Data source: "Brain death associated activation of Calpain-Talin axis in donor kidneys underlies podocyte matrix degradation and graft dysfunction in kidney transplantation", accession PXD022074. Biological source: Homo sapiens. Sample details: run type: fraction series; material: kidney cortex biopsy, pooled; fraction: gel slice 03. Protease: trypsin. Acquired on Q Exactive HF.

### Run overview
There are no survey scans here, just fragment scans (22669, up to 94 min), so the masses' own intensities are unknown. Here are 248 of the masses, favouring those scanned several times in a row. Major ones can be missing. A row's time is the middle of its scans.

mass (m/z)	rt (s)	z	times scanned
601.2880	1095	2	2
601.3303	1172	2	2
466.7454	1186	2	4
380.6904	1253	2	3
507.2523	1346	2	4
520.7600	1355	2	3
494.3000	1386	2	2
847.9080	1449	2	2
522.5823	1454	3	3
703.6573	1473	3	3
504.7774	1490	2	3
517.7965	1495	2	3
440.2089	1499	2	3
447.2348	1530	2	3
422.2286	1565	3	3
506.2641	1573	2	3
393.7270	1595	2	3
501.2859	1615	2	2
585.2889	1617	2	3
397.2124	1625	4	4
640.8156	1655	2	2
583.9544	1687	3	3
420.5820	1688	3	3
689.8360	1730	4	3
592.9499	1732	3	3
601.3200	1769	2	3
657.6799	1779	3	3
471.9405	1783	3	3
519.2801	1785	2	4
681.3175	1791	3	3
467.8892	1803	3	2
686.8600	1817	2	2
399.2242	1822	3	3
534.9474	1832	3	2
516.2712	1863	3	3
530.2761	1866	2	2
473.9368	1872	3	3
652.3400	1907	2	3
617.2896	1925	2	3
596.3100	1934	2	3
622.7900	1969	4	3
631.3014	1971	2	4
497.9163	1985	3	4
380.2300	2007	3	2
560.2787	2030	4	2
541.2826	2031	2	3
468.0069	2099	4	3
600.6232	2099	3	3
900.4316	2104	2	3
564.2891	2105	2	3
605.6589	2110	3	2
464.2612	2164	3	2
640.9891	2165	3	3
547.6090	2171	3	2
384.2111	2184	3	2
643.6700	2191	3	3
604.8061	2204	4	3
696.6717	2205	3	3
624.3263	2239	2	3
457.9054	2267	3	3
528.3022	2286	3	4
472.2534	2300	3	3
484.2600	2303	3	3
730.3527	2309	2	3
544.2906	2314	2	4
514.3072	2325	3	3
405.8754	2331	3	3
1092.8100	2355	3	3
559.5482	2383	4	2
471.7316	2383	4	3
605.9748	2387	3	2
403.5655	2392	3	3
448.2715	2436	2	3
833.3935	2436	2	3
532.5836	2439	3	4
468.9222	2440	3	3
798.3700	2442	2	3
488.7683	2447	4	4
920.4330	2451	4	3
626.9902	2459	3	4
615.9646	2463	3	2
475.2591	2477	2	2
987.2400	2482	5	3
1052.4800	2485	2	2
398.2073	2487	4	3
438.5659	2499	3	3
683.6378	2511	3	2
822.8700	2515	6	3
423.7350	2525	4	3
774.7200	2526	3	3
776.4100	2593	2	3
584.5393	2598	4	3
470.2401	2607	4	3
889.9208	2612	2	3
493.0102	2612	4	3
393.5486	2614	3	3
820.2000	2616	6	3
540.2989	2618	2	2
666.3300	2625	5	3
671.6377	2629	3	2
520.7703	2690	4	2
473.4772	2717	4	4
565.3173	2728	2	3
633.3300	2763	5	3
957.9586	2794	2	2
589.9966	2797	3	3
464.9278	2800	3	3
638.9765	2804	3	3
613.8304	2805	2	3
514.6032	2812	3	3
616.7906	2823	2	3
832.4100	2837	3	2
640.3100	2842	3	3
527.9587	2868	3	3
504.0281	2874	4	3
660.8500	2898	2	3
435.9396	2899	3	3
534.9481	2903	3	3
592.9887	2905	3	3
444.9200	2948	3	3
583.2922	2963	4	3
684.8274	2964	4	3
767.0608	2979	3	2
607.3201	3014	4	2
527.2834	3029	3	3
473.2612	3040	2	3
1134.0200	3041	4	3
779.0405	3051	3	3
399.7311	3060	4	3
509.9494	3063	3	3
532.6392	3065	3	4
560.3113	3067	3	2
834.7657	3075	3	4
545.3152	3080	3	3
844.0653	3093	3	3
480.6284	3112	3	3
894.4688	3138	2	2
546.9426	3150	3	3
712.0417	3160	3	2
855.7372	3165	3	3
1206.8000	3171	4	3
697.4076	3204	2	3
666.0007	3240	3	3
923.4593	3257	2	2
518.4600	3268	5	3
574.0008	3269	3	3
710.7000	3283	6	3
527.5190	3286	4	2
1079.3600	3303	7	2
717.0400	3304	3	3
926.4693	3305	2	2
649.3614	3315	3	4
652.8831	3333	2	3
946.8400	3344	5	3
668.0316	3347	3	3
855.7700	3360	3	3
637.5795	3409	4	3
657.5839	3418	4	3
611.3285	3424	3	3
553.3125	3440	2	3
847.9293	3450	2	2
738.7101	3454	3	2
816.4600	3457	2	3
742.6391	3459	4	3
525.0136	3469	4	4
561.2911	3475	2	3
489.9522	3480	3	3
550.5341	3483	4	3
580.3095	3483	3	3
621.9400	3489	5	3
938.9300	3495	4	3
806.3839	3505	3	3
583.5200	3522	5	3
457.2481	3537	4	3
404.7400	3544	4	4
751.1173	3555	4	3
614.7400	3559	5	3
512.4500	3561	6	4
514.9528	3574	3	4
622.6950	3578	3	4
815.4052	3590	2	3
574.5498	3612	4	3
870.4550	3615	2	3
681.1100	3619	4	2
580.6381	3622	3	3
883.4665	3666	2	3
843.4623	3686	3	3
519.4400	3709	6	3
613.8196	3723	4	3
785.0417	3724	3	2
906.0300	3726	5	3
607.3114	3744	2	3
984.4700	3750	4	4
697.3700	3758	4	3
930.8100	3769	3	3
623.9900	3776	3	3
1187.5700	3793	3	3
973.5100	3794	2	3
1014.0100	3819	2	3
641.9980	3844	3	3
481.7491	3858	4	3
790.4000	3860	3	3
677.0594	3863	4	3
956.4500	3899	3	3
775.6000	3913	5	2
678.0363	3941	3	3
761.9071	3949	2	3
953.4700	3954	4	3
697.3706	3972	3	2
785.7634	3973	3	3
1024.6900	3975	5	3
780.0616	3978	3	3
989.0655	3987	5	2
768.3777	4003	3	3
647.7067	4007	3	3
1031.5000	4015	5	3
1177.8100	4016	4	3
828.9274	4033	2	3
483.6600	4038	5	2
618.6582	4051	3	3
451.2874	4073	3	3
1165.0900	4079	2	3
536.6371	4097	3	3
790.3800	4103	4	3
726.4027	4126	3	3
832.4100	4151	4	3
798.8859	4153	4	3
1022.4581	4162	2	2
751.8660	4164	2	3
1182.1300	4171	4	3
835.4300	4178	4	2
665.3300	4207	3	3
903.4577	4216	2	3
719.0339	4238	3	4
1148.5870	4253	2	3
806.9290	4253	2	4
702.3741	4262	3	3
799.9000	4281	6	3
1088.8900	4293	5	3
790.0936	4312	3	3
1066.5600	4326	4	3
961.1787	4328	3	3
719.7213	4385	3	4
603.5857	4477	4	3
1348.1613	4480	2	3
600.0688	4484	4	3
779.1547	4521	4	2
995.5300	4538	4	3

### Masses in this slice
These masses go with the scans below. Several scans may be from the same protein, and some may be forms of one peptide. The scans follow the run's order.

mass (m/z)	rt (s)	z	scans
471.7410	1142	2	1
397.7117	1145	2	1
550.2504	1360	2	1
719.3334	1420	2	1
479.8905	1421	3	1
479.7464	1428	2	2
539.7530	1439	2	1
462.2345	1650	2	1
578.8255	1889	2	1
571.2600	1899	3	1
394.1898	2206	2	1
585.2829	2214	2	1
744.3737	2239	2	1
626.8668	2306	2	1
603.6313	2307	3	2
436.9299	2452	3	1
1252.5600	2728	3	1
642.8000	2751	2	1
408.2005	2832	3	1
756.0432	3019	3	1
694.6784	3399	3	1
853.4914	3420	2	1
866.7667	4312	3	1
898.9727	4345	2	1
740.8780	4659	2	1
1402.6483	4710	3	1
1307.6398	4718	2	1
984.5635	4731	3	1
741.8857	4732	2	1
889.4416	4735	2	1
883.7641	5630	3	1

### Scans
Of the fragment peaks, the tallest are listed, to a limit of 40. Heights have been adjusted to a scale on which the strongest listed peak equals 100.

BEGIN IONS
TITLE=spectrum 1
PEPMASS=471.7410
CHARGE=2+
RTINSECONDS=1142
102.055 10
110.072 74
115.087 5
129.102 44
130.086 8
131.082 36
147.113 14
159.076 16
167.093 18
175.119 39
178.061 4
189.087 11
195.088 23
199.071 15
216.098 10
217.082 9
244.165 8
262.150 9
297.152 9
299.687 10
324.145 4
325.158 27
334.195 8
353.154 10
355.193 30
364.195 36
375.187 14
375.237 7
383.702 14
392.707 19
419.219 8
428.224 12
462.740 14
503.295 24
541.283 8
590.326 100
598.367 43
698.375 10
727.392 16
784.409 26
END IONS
Best match: SAGHSQISR (very high)
Source protein: Intermembrane lipid transfer protein VPS13A (VPS13A, Q96RL7)
Fragment matches: 590.326 y5, 110.072 immonium H, 175.119 y1, 364.195 y6^2+, 131.082 a2, 355.193 y6-H2O^2+, 784.409 y7, 503.295 y4, 195.088 internal GH, 392.707 y7^2+, 167.093 internal GH-CO, 159.076 b2, 727.392 y6, 383.702 y7-H2O^2+, 462.740 prec-H2O^2+, 428.224 y8^2+, 353.154 b4, 216.098 b3, 262.150 y2, 419.219 y8-H2O^2+, 375.237 y3

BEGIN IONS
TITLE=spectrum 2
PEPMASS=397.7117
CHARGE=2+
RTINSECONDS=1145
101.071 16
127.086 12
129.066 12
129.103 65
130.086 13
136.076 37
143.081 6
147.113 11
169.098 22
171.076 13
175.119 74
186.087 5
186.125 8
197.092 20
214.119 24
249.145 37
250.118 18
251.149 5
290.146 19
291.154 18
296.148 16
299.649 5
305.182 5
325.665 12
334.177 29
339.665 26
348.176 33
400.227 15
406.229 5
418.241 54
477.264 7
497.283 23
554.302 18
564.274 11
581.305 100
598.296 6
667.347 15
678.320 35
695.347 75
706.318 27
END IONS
Best match: PAEPGPAR (low); or APEPAPGR (very low); or VPPPNDR (very low)
Fragment matches, assuming the first: 175.119 y1, 249.145 y5^2+, 497.283 y5, 169.098 b2, 400.227 y4

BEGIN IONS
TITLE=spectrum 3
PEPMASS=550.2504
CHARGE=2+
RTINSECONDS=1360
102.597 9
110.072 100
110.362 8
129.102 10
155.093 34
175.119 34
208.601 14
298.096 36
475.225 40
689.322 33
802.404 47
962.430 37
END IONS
Best match: HC[Carbamidomethyl]IVDNGER (very high)
Source protein: Low-density lipoprotein receptor-related protein 2 (LRP2, P98164)
Fragment matches: 110.072 immonium H, 802.404 y7, 475.225 y4, 962.430 y8, 298.096 b2, 175.119 y1, 689.322 y6

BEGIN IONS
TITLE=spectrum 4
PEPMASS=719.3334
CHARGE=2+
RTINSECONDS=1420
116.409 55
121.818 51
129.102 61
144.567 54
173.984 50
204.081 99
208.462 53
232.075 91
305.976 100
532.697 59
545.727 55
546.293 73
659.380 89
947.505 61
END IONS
Best match: C[Carbamidomethyl]ASGDKC[Carbamidomethyl]IGVTNR (high)
Source protein: Low-density lipoprotein receptor-related protein 2 (LRP2, P98164)
Fragment matches: 204.081 a2, 232.075 b2, 659.380 y6, 546.293 y5, 947.505 y8

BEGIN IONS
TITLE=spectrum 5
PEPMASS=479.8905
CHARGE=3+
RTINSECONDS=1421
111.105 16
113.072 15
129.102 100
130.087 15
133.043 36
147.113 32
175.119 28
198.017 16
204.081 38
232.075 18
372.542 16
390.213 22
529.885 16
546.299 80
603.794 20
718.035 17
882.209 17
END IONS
Best match: C[Carbamidomethyl]ASGDKC[Carbamidomethyl]IGVTNR (high)
Source protein: Low-density lipoprotein receptor-related protein 2 (LRP2, P98164)
Fragment matches: 546.299 y5, 204.081 a2, 133.043 a1, 175.119 y1, 390.213 y3, 603.794 y11^2+, 232.075 b2

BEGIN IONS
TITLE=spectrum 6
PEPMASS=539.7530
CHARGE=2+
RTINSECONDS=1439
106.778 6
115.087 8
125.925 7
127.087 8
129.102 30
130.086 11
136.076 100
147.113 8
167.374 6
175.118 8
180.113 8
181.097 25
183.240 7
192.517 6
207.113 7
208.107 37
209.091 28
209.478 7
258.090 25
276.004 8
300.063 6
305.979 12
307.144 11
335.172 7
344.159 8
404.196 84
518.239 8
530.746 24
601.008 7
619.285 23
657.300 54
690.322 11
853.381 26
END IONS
Best match: QPYATNPC[Carbamidomethyl]K (very high)
Source protein: Low-density lipoprotein receptor-related protein 2 (LRP2, P98164)
Fragment matches: 136.076 immonium Y, 404.196 y3, 657.300 b6-H2O, 208.107 b2-H2O, 129.102 y1-H2O, 209.091 b2-NH3, 853.381 y7, 258.090 internal PC[Carbamidomethyl], 530.746 prec-H2O^2+, 619.285 y5, 307.144 y2, 130.086 y1-NH3, 690.322 y6, 518.239 y4, 147.113 y1

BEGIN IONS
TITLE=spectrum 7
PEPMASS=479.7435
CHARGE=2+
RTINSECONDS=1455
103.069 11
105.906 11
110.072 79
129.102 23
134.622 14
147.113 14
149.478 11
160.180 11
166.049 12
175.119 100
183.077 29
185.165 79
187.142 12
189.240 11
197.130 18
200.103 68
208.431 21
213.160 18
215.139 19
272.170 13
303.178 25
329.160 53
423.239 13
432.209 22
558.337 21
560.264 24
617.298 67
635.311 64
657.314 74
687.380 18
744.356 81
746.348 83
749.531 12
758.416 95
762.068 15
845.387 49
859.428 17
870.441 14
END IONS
Best match: ITSPQC[Carbamidomethyl]PR (very high)
Source protein: Stabilin-1 (STAB1, Q9NY15)
Fragment matches: 175.119 y1, 744.356 y6, 657.314 y5, 329.160 y5^2+, 845.387 y7, 560.264 y4, 432.209 y3, 215.139 b2, 197.130 b2-H2O, 272.170 y2, 187.142 a2

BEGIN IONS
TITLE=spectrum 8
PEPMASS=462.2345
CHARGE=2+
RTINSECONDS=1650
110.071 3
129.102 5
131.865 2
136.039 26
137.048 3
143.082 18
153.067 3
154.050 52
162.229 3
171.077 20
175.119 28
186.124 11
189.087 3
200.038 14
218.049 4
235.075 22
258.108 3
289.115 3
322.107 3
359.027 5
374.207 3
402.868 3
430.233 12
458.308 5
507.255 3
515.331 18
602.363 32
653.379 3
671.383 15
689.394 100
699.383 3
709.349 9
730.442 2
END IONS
Best match: SM[Oxidation]SSGGILR (very high)
Source protein: Lipopolysaccharide-responsive and beige-like anchor protein (LRBA, P50851)
Fragment matches: 689.394 y7, 602.363 y6, 175.119 y1, 235.075 b2, 171.077 b2-CH4SO, 515.331 y5, 671.383 y7-H2O, 430.233 prec-CH4SO^2+, 458.308 y4, 322.107 b3, 289.115 internal SSGG, 258.108 b3-CH4SO

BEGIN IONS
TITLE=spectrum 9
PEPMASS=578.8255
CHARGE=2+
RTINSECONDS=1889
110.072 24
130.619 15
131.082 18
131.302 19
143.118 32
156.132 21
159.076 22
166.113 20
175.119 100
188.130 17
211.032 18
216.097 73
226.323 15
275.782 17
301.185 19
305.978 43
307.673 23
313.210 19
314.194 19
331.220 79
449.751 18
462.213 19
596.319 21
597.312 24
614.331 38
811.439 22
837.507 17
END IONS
Best match: SAGITLPADRR (very high)
Source protein: Stabilin-1 (STAB1, Q9NY15)
Fragment matches: 175.119 y1, 331.220 y2, 216.097 b3, 614.331 y5, 597.312 y5-NH3, 307.673 y5^2+, 159.076 b2, 811.439 y7-NH3, 596.319 y5-H2O, 314.194 y2-NH3, 313.210 y2-H2O, 131.082 a2

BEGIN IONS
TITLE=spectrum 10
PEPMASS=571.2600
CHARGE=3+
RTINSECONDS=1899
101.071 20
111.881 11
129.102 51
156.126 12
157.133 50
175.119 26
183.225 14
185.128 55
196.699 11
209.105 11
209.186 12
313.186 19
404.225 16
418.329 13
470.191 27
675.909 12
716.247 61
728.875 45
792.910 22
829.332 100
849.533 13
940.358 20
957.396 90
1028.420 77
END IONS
Best match: unknown

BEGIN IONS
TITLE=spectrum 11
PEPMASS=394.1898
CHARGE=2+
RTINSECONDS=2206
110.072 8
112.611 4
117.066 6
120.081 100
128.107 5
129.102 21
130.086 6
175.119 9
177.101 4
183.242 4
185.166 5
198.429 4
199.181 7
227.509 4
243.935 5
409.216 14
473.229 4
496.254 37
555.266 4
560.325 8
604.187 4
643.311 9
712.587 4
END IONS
Best match: SGFSFSR (very high)
Source protein: Stabilin-1 (STAB1, Q9NY15)
Fragment matches: 120.081 immonium F, 496.254 y4, 409.216 y3, 643.311 y5, 175.119 y1, 117.066 a2

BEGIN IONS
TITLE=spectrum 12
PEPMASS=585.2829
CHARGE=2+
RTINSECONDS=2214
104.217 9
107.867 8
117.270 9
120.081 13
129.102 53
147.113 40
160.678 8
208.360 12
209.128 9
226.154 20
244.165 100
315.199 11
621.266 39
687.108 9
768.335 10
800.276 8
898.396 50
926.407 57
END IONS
Best match: RSDFDFSAPK (very high)
Source protein: Intermembrane lipid transfer protein VPS13A (VPS13A, Q96RL7)
Fragment matches: 244.165 y2, 926.407 b8, 129.102 y1-H2O, 147.113 y1, 621.266 b5, 226.154 y2-H2O, 120.081 immonium F, 315.199 y3, 768.335 b6

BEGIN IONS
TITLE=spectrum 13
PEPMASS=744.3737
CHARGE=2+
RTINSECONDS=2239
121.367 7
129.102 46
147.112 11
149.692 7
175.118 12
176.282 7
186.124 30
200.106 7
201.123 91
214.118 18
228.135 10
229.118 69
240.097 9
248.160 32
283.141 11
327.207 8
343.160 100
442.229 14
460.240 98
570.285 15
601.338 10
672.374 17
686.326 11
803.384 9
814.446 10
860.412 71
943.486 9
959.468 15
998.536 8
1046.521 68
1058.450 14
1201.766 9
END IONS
Best match: DINVSVGSQQPDTK (very high)
Source protein: Lipopolysaccharide-responsive and beige-like anchor protein (LRBA, P50851)
Fragment matches: 343.160 b3, 460.240 y4, 201.123 a2, 860.412 y8, 229.118 b2, 129.102 y1-H2O, 248.160 y2, 186.124 internal NV-CO, 214.118 internal NV, 570.285 y5-H2O, 959.468 y9, 442.229 b4, 147.112 y1, 228.135 internal IN, 803.384 y7

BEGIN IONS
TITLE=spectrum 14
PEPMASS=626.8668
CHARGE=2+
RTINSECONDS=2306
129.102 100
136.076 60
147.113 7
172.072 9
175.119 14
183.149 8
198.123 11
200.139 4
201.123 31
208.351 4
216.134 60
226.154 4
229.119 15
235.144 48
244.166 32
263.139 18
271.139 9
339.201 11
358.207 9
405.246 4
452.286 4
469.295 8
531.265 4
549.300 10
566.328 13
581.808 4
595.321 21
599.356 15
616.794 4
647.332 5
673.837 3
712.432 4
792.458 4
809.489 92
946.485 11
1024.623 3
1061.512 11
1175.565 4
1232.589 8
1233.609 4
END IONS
Best match: DLSKPIGALNPK (very high)
Source protein: Lipopolysaccharide-responsive and beige-like anchor protein (LRBA, P50851) (or a close relative)
Fragment matches: 129.102 y1-H2O, 809.489 y8, 244.166 y2, 201.123 a2, 599.356 y6, 229.119 b2, 566.328 internal PIGALN, 339.201 internal PIGA, 358.207 y3, 469.295 y9^2+, 147.113 y1, 452.286 internal PIGAL, 792.458 y8-NH3, 226.154 y2-H2O, 712.432 y7, 405.246 y8^2+, 1024.623 y10

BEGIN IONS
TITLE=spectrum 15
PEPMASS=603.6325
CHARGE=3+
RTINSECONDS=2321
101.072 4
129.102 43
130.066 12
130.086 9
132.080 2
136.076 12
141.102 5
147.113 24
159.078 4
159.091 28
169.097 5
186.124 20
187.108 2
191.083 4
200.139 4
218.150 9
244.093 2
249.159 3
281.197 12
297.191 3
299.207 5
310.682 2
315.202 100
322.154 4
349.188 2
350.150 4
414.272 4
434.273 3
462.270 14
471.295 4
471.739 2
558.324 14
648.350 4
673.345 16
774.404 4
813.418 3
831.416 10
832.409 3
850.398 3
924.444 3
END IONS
Best match: GKLYWSDQGTDSGVPAK (very high)
Source protein: Low-density lipoprotein receptor-related protein 2 (LRP2, P98164)
Fragment matches: 315.202 y3, 129.102 y1-H2O, 159.091 immonium W, 147.113 y1, 186.124 b2, 673.345 y7, 462.270 b4, 558.324 y6, 136.076 immonium Y, 281.197 b3-H2O, 831.416 y9, 218.150 y2, 130.086 y1-NH3, 141.102 b3-H2O^2+, 169.097 b2-NH3, 299.207 b3, 322.154 internal YW-CO, 350.150 internal YW, 101.072 immonium Q, 471.295 y5, 648.350 b5, 200.139 y2-H2O, 774.404 y8, 159.078 internal GT, 414.272 y4, 832.409 b7-H2O, 850.398 b7, 434.273 a4, 297.191 y3-H2O, 813.418 y9-H2O, 244.093 internal DQ

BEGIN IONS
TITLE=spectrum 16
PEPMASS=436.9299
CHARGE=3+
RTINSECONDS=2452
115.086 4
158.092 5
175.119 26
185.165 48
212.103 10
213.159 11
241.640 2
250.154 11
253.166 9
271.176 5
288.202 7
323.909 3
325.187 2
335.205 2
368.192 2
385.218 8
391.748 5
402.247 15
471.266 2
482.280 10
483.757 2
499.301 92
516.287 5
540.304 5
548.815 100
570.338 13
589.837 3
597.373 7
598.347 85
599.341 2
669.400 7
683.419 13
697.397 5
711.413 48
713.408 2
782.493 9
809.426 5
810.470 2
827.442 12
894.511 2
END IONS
Best match: IVLRDNVPNLR (very high)
Source protein: Low-density lipoprotein receptor-related protein 2 (LRP2, P98164)
Fragment matches: 548.815 y9^2+, 499.301 y4, 598.347 y10^2+, 185.165 a2, 711.413 b6, 175.119 y1, 402.247 y3, 683.419 a6, 827.442 y7, 213.159 b2, 250.154 y4^2+, 212.103 internal PN, 482.280 y4-NH3, 782.493 a7, 385.218 y3-NH3, 288.202 y2, 597.373 b5, 158.092 y1-NH3, 540.304 y9-NH3^2+, 809.426 y7-H2O, 271.176 y2-NH3, 589.837 y10-NH3^2+, 325.187 internal PNL, 483.757 y8-NH3^2+, 241.640 y4-NH3^2+, 810.470 b7

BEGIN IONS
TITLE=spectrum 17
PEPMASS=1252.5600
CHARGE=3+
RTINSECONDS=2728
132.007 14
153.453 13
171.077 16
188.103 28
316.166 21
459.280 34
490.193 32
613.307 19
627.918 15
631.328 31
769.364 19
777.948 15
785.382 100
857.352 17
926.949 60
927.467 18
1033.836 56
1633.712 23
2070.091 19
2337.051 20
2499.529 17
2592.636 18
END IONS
Best match: unidentified

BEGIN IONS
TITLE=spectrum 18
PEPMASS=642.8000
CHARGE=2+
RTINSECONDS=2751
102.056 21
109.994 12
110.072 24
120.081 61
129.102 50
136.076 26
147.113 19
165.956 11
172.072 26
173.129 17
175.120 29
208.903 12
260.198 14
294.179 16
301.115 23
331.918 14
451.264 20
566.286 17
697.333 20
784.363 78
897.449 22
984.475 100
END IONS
Best match: NGESLSMDYIR (very high)
Source protein: Intermembrane lipid transfer protein VPS13A (VPS13A, Q96RL7)
Fragment matches: 984.475 y8, 784.363 y6, 175.120 y1, 136.076 immonium Y, 172.072 b2, 301.115 b3, 897.449 y7, 102.056 immonium E, 451.264 y3, 697.333 y5, 566.286 y4

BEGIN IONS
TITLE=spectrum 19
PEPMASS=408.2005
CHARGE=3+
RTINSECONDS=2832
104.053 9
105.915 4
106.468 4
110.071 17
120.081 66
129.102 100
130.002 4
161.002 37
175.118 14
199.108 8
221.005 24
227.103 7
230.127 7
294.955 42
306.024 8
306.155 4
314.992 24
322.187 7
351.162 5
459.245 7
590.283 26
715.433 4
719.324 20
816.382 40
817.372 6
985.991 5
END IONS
Best match: FKMPEMHFR (very high)
Source protein: Neuroblast differentiation-associated protein AHNAK (AHNAK, Q09666)
Fragment matches: 120.081 immonium F, 816.382 y6, 590.283 y4, 719.324 y5, 110.071 immonium H, 175.118 y1, 104.053 immonium M, 199.108 internal PE-CO, 459.245 y3, 227.103 internal PE, 230.127 y3^2+, 322.187 y2, 351.162 y5-H2O^2+

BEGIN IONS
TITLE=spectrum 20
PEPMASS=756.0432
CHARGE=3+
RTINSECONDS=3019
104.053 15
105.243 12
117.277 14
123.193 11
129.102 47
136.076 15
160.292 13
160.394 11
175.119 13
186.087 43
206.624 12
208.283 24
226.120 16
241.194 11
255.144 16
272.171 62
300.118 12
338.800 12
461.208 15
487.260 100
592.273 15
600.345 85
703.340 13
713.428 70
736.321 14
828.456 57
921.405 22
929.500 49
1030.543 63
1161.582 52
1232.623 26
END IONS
Best match: ANKYDGSGQIAMTTN[Deamidated]LLSQPR (very high)
Source protein: Low-density lipoprotein receptor-related protein 2 (LRP2, P98164)
Fragment matches: 487.260 y4, 600.345 y5, 713.428 y6, 1030.543 y9, 272.171 y2, 828.456 y7, 1161.582 y10, 929.500 y8, 186.087 b2, 1232.623 y11, 921.405 b9, 255.144 y2-NH3, 226.120 internal QP, 136.076 immonium Y, 592.273 b5, 104.053 immonium M, 461.208 b9^2+, 736.321 b7, 175.119 y1

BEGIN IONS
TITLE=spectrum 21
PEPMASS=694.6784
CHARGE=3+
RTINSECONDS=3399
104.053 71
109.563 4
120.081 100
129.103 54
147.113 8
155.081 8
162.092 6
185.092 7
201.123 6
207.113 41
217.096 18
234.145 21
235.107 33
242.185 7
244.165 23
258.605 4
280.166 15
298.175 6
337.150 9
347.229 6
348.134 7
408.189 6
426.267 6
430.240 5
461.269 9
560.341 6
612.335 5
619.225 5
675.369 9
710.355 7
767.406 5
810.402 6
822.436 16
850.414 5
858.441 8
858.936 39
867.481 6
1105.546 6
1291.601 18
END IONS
Best match: FSMPSLKGEGPEFDVNLSK (very high)
Source protein: Neuroblast differentiation-associated protein AHNAK (AHNAK, Q09666)
Fragment matches: 120.081 immonium F, 104.053 immonium M, 129.103 y1-H2O, 207.113 a2, 858.936 y16^2+, 235.107 b2, 234.145 y2, 1291.601 y12, 217.096 b2-H2O, 822.436 y7, 280.166 internal PSL-H2O, 461.269 y4, 675.369 y6, 155.081 internal GP, 147.113 y1, 348.134 b3-H2O, 710.355 y13^2+, 242.185 internal LK, 185.092 internal PS, 201.123 internal SL, 298.175 internal PSL, 810.402 y15^2+, 1105.546 y10, 347.229 y3, 560.341 y5, 426.267 internal PSLK, 850.414 y16-NH3^2+, 612.335 internal PSLKGE

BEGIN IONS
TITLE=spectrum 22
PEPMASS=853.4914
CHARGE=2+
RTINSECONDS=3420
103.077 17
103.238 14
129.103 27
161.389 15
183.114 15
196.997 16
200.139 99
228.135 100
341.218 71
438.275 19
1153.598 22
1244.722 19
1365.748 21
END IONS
Best match: NIIVLDSDITAIYKK (high)
Source protein: Intermembrane lipid transfer protein VPS13A (VPS13A, Q96RL7)
Fragment matches: 228.135 b2, 200.139 a2, 341.218 b3, 129.103 y1-H2O, 1153.598 y10, 1365.748 y12, 438.275 y3

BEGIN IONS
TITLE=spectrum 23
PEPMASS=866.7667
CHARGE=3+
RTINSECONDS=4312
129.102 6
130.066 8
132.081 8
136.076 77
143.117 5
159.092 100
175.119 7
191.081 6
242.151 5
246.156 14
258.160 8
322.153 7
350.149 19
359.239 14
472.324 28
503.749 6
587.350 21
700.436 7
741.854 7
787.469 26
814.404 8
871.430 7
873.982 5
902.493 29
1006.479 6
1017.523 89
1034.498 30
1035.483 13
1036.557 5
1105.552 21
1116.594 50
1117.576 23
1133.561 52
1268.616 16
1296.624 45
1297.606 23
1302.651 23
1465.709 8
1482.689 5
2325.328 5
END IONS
Best match: GLAVDRSDGYVYWVDDSLDIIAR (very high)
Source protein: Low-density lipoprotein receptor-related protein 2 (LRP2, P98164)
Fragment matches: 159.092 immonium W, 1017.523 y9, 136.076 immonium Y, 1133.561 b11, 1116.594 y10, 1296.624 b12, 1034.498 b10, 902.493 y8, 472.324 y4, 787.469 y7, 1302.651 y11, 587.350 y5, 350.149 internal YW, 246.156 y2, 359.239 y3, 814.404 b8, 741.854 b13^2+, 175.119 y1, 322.153 internal YW-CO, 700.436 y6, 871.430 b9, 1006.479 b18^2+, 143.117 a2, 1482.689 b13, 242.151 b3

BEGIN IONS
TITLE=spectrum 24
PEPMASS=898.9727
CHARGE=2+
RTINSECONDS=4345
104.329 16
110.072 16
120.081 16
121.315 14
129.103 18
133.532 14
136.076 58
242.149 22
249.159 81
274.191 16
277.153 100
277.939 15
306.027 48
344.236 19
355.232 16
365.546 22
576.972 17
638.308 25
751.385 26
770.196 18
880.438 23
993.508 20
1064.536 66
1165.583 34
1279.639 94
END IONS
Best match: YLLQNTALEIFMANR (very high)
Source protein: Lipopolysaccharide-responsive and beige-like anchor protein (LRBA, P50851)
Fragment matches: 277.153 b2, 1279.639 y11, 249.159 a2, 1064.536 y9, 136.076 immonium Y, 1165.583 y10, 751.385 y6, 638.308 y5, 880.438 y7, 242.149 internal LQ, 993.508 y8, 120.081 immonium F, 355.232 internal LLQ

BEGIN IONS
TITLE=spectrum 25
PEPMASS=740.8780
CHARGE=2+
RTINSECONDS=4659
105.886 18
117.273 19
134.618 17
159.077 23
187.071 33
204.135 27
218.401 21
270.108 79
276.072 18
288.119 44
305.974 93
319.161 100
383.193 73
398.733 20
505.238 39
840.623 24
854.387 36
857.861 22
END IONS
Best match: DATLLLWYWN[Deamidated]GK (very high)
Source protein: Lipopolysaccharide-responsive and beige-like anchor protein (LRBA, P50851)
Fragment matches: 319.161 y3, 270.108 b3-H2O, 383.193 b4-H2O, 288.119 b3, 505.238 y4, 854.387 y6, 187.071 b2, 204.135 y2, 159.077 a2

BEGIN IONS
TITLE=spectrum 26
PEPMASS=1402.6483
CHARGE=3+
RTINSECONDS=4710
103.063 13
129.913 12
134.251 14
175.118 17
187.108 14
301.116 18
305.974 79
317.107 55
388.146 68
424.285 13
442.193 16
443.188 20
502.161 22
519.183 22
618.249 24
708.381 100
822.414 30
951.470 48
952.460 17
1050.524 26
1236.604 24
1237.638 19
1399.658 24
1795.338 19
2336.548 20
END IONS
Best match: SNDAMVPIAGIQN[Deamidated]GLDVEFDDAEQYIYWVENPGEIHR (moderate); or SNDAMVPIAGIQNGLDVEFDDAEQYIYWVENPGEIHR picked at isotope +1 (very low)
Source protein: Low-density lipoprotein receptor-related protein 2 (LRP2, P98164), if the peptide is right
Fragment matches, assuming the first: 708.381 y6, 388.146 b4, 317.107 b3, 951.470 y8, 822.414 y7, 1050.524 y9, 618.249 b6, 1236.604 y10, 1399.658 y11, 519.183 b5, 502.161 b5-NH3, 175.118 y1

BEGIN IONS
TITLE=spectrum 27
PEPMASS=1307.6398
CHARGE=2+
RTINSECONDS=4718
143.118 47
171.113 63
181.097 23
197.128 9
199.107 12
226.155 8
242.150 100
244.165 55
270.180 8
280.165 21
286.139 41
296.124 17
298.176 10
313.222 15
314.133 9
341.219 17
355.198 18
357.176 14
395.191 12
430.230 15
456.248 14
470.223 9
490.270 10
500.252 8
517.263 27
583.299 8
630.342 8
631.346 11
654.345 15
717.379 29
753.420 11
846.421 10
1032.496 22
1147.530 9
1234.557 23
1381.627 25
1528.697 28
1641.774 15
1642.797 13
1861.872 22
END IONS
Best match: GIAVDPTVGYLFFSDWESLSGEPK (very high)
Source protein: Low-density lipoprotein receptor-related protein 2 (LRP2, P98164)
Fragment matches: 242.150 b3, 171.113 b2, 244.165 y2, 143.118 a2, 286.139 internal AVD, 717.379 y7, 1528.697 y13, 517.263 y5, 1381.627 y12, 181.097 internal PT-H2O, 1234.557 y11, 1032.496 y9, 1861.872 y16, 280.165 internal PTV-H2O, 355.198 y3-H2O, 341.219 b4, 296.124 internal DPT-H2O, 654.345 b7, 1641.774 y14, 313.222 a4, 430.230 y4, 456.248 b5, 199.107 internal PT, 753.420 b8, 631.346 internal PTVGYL, 298.176 internal PTV, 846.421 y8, 314.133 internal DPT, 1147.530 y10, 226.155 y2-H2O, 630.342 y6

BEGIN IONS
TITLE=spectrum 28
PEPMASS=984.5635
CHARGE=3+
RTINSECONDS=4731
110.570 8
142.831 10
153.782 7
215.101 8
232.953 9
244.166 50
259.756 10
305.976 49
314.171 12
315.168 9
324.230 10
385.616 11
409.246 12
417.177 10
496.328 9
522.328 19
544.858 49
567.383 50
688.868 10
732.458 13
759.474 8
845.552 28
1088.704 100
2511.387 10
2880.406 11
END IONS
Best match: VDVMAAN[Deamidated]GVIHMLDGILLPPTILPILPK (low); or VDVMAANGVIHMLDGILLPPTILPILPK picked at isotope +1 (very low)
Source protein: Stabilin-1 (STAB1, Q9NY15), if the peptide is right
Fragment matches, assuming the first: 1088.704 y10, 567.383 y5, 244.166 y2, 544.858 y10^2+, 522.328 internal PPTIL, 314.171 b3, 409.246 internal LPPT, 324.230 internal LLP, 417.177 internal DVMA, 496.328 y9^2+, 215.101 b2

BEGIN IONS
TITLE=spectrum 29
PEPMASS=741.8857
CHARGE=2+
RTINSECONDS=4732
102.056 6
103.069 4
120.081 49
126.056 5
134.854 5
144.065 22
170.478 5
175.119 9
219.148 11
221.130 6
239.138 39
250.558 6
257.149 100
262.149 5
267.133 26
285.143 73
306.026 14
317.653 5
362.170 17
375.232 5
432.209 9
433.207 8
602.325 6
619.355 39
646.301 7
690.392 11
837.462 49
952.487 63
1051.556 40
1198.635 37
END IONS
Best match: [Acetyl]-EIFVDFAPFLSR (high)
Source protein: Lipopolysaccharide-responsive and beige-like anchor protein (LRBA, P50851) (or a close relative)
Fragment matches: 257.149 a2, 285.143 b2, 952.487 y8, 120.081 immonium F, 837.462 y7, 1051.556 y9, 619.355 y5, 1198.635 y10, 267.133 b2-H2O, 144.065 a1, 362.170 internal FVD, 690.392 y6, 432.209 b3, 175.119 y1, 433.207 internal VDFA, 646.301 b5, 102.056 immonium E, 602.325 y5-NH3, 375.232 y3, 262.149 y2

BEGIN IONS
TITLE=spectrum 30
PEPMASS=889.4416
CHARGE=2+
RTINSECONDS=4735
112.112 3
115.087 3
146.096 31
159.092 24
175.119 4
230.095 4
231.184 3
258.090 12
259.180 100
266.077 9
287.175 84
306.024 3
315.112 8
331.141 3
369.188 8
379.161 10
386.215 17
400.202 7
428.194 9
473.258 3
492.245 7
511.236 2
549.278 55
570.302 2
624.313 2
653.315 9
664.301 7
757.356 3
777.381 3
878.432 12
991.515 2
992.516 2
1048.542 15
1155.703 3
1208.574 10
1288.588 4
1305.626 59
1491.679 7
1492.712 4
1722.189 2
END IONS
Best match: [Delta:H(2)C(2)]-IFWPC[Carbamidomethyl]GLTIDYPNR (high)
Source protein: Low-density lipoprotein receptor-related protein 2 (LRP2, P98164)
Fragment matches: 259.180 a2, 287.175 b2, 1305.626 y11, 549.278 y4, 159.092 immonium W, 386.215 y3, 1048.542 y9, 878.432 y7, 258.090 internal PC[Carbamidomethyl], 1208.574 y10, 428.194 internal PC[Carbamidomethyl]GL, 653.315 y11^2+, 369.188 y3-NH3, 315.112 internal PC[Carbamidomethyl]G, 1491.679 y12, 664.301 y5, 175.119 y1, 230.095 internal PC[Carbamidomethyl]-CO, 1288.588 y11-NH3, 112.112 a1, 777.381 y6, 473.258 b3, 331.141 internal C[Carbamidomethyl]GL, 570.302 b4, 992.516 y8 isotope, 991.515 y8

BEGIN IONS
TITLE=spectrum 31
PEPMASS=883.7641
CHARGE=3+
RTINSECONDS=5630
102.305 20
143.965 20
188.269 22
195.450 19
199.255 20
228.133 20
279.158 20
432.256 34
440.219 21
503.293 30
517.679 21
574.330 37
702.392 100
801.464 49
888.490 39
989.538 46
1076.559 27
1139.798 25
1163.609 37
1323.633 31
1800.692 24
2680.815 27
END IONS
Best match: EQQGKVDEEIGLC[Carbamidomethyl]SSTSVQAASGIR (high)
Source protein: Lipopolysaccharide-responsive and beige-like anchor protein (LRBA, P50851)
Fragment matches: 702.392 y7, 801.464 y8, 989.538 y10, 888.490 y9, 574.330 y6, 1163.609 y12, 432.256 y4, 1323.633 y13, 503.293 y5, 1076.559 y11, 228.133 internal VQ, 279.158 y6-NH3^2+

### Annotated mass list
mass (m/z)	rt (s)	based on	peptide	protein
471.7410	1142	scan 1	SAGHSQISR	VPS13A
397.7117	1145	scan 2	PAEPGPAR (only a guess)	-
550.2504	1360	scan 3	HC[Carbamidomethyl]IVDNGER	LRP2
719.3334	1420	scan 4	C[Carbamidomethyl]ASGDKC[Carbamidomethyl]IGVTNR	LRP2
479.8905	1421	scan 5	C[Carbamidomethyl]ASGDKC[Carbamidomethyl]IGVTNR	LRP2
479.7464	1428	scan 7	ITSPQC[Carbamidomethyl]PR	STAB1
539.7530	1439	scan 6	QPYATNPC[Carbamidomethyl]K	LRP2
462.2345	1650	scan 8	SM[Oxidation]SSGGILR	LRBA
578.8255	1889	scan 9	SAGITLPADRR	STAB1
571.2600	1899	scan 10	no label	-
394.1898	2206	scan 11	SGFSFSR	STAB1
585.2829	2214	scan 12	RSDFDFSAPK	VPS13A
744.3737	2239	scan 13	DINVSVGSQQPDTK	LRBA
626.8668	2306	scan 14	DLSKPIGALNPK	LRBA (or a close relative)
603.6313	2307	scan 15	GKLYWSDQGTDSGVPAK	LRP2
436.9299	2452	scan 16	IVLRDNVPNLR	LRP2
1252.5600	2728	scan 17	no label	-
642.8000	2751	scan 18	NGESLSMDYIR	VPS13A
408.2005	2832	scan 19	FKMPEMHFR	AHNAK
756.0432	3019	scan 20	ANKYDGSGQIAMTTN[Deamidated]LLSQPR	LRP2
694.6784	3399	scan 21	FSMPSLKGEGPEFDVNLSK	AHNAK
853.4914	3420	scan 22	NIIVLDSDITAIYKK	VPS13A
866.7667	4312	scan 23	GLAVDRSDGYVYWVDDSLDIIAR	LRP2
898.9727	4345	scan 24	YLLQNTALEIFMANR	LRBA
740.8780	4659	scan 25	DATLLLWYWN[Deamidated]GK	LRBA
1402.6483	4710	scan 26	SNDAMVPIAGIQN[Deamidated]GLDVEFDDAEQYIYWVENPGEIHR (uncertain)	LRP2, if the peptide is right
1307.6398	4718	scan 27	GIAVDPTVGYLFFSDWESLSGEPK	LRP2
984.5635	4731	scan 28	VDVMAAN[Deamidated]GVIHMLDGILLPPTILPILPK (uncertain)	STAB1, if the peptide is right
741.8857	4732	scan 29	[Acetyl]-EIFVDFAPFLSR	LRBA (or a close relative)
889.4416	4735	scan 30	[Delta:H(2)C(2)]-IFWPC[Carbamidomethyl]GLTIDYPNR	LRP2
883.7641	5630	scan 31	EQQGKVDEEIGLC[Carbamidomethyl]SSTSVQAASGIR	LRBA

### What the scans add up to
- Scans 1, 12, 18 and 22: 4 peptides of Intermembrane lipid transfer protein VPS13A (VPS13A, Q96RL7). These scans cover residues 267-276, 1099-1113, 1911-1921 and 2692-2700 of its 3174 residues.
- Scans 3, 4, 5, 6, 15, 16, 20, 23, 27 and 30: 9 peptides of Low-density lipoprotein receptor-related protein 2 (LRP2, P98164). These scans cover residues 514-537, 656-664, 1194-1206, 1597-1610, 1883-1899, 1995-2005, 2238-2260, 2618-2638 and 2691-2699 of its 4655 residues. Scan 26 may belong here too.
- Scans 7, 9 and 11: 3 peptides of Stabilin-1 (STAB1, Q9NY15). These scans cover residues 1010-1020, 1299-1305 and 1415-1422 of its 2570 residues. Scan 28 may belong here too.
- Scans 8, 13, 14, 24, 25, 29 and 31: 7 peptides of Lipopolysaccharide-responsive and beige-like anchor protein (LRBA, P50851). These scans cover residues 938-962, 964-977, 1433-1441, 1813-1824, 2146-2160, 2268-2279 and 2663-2674 of its 2863 residues. 2 of the peptides could also come from a close relative.
- Scans 19 and 21: 2 peptides of Neuroblast differentiation-associated protein AHNAK (AHNAK, Q09666). These scans cover residues 1006-1024 and 1055-1063 of its 5890 residues.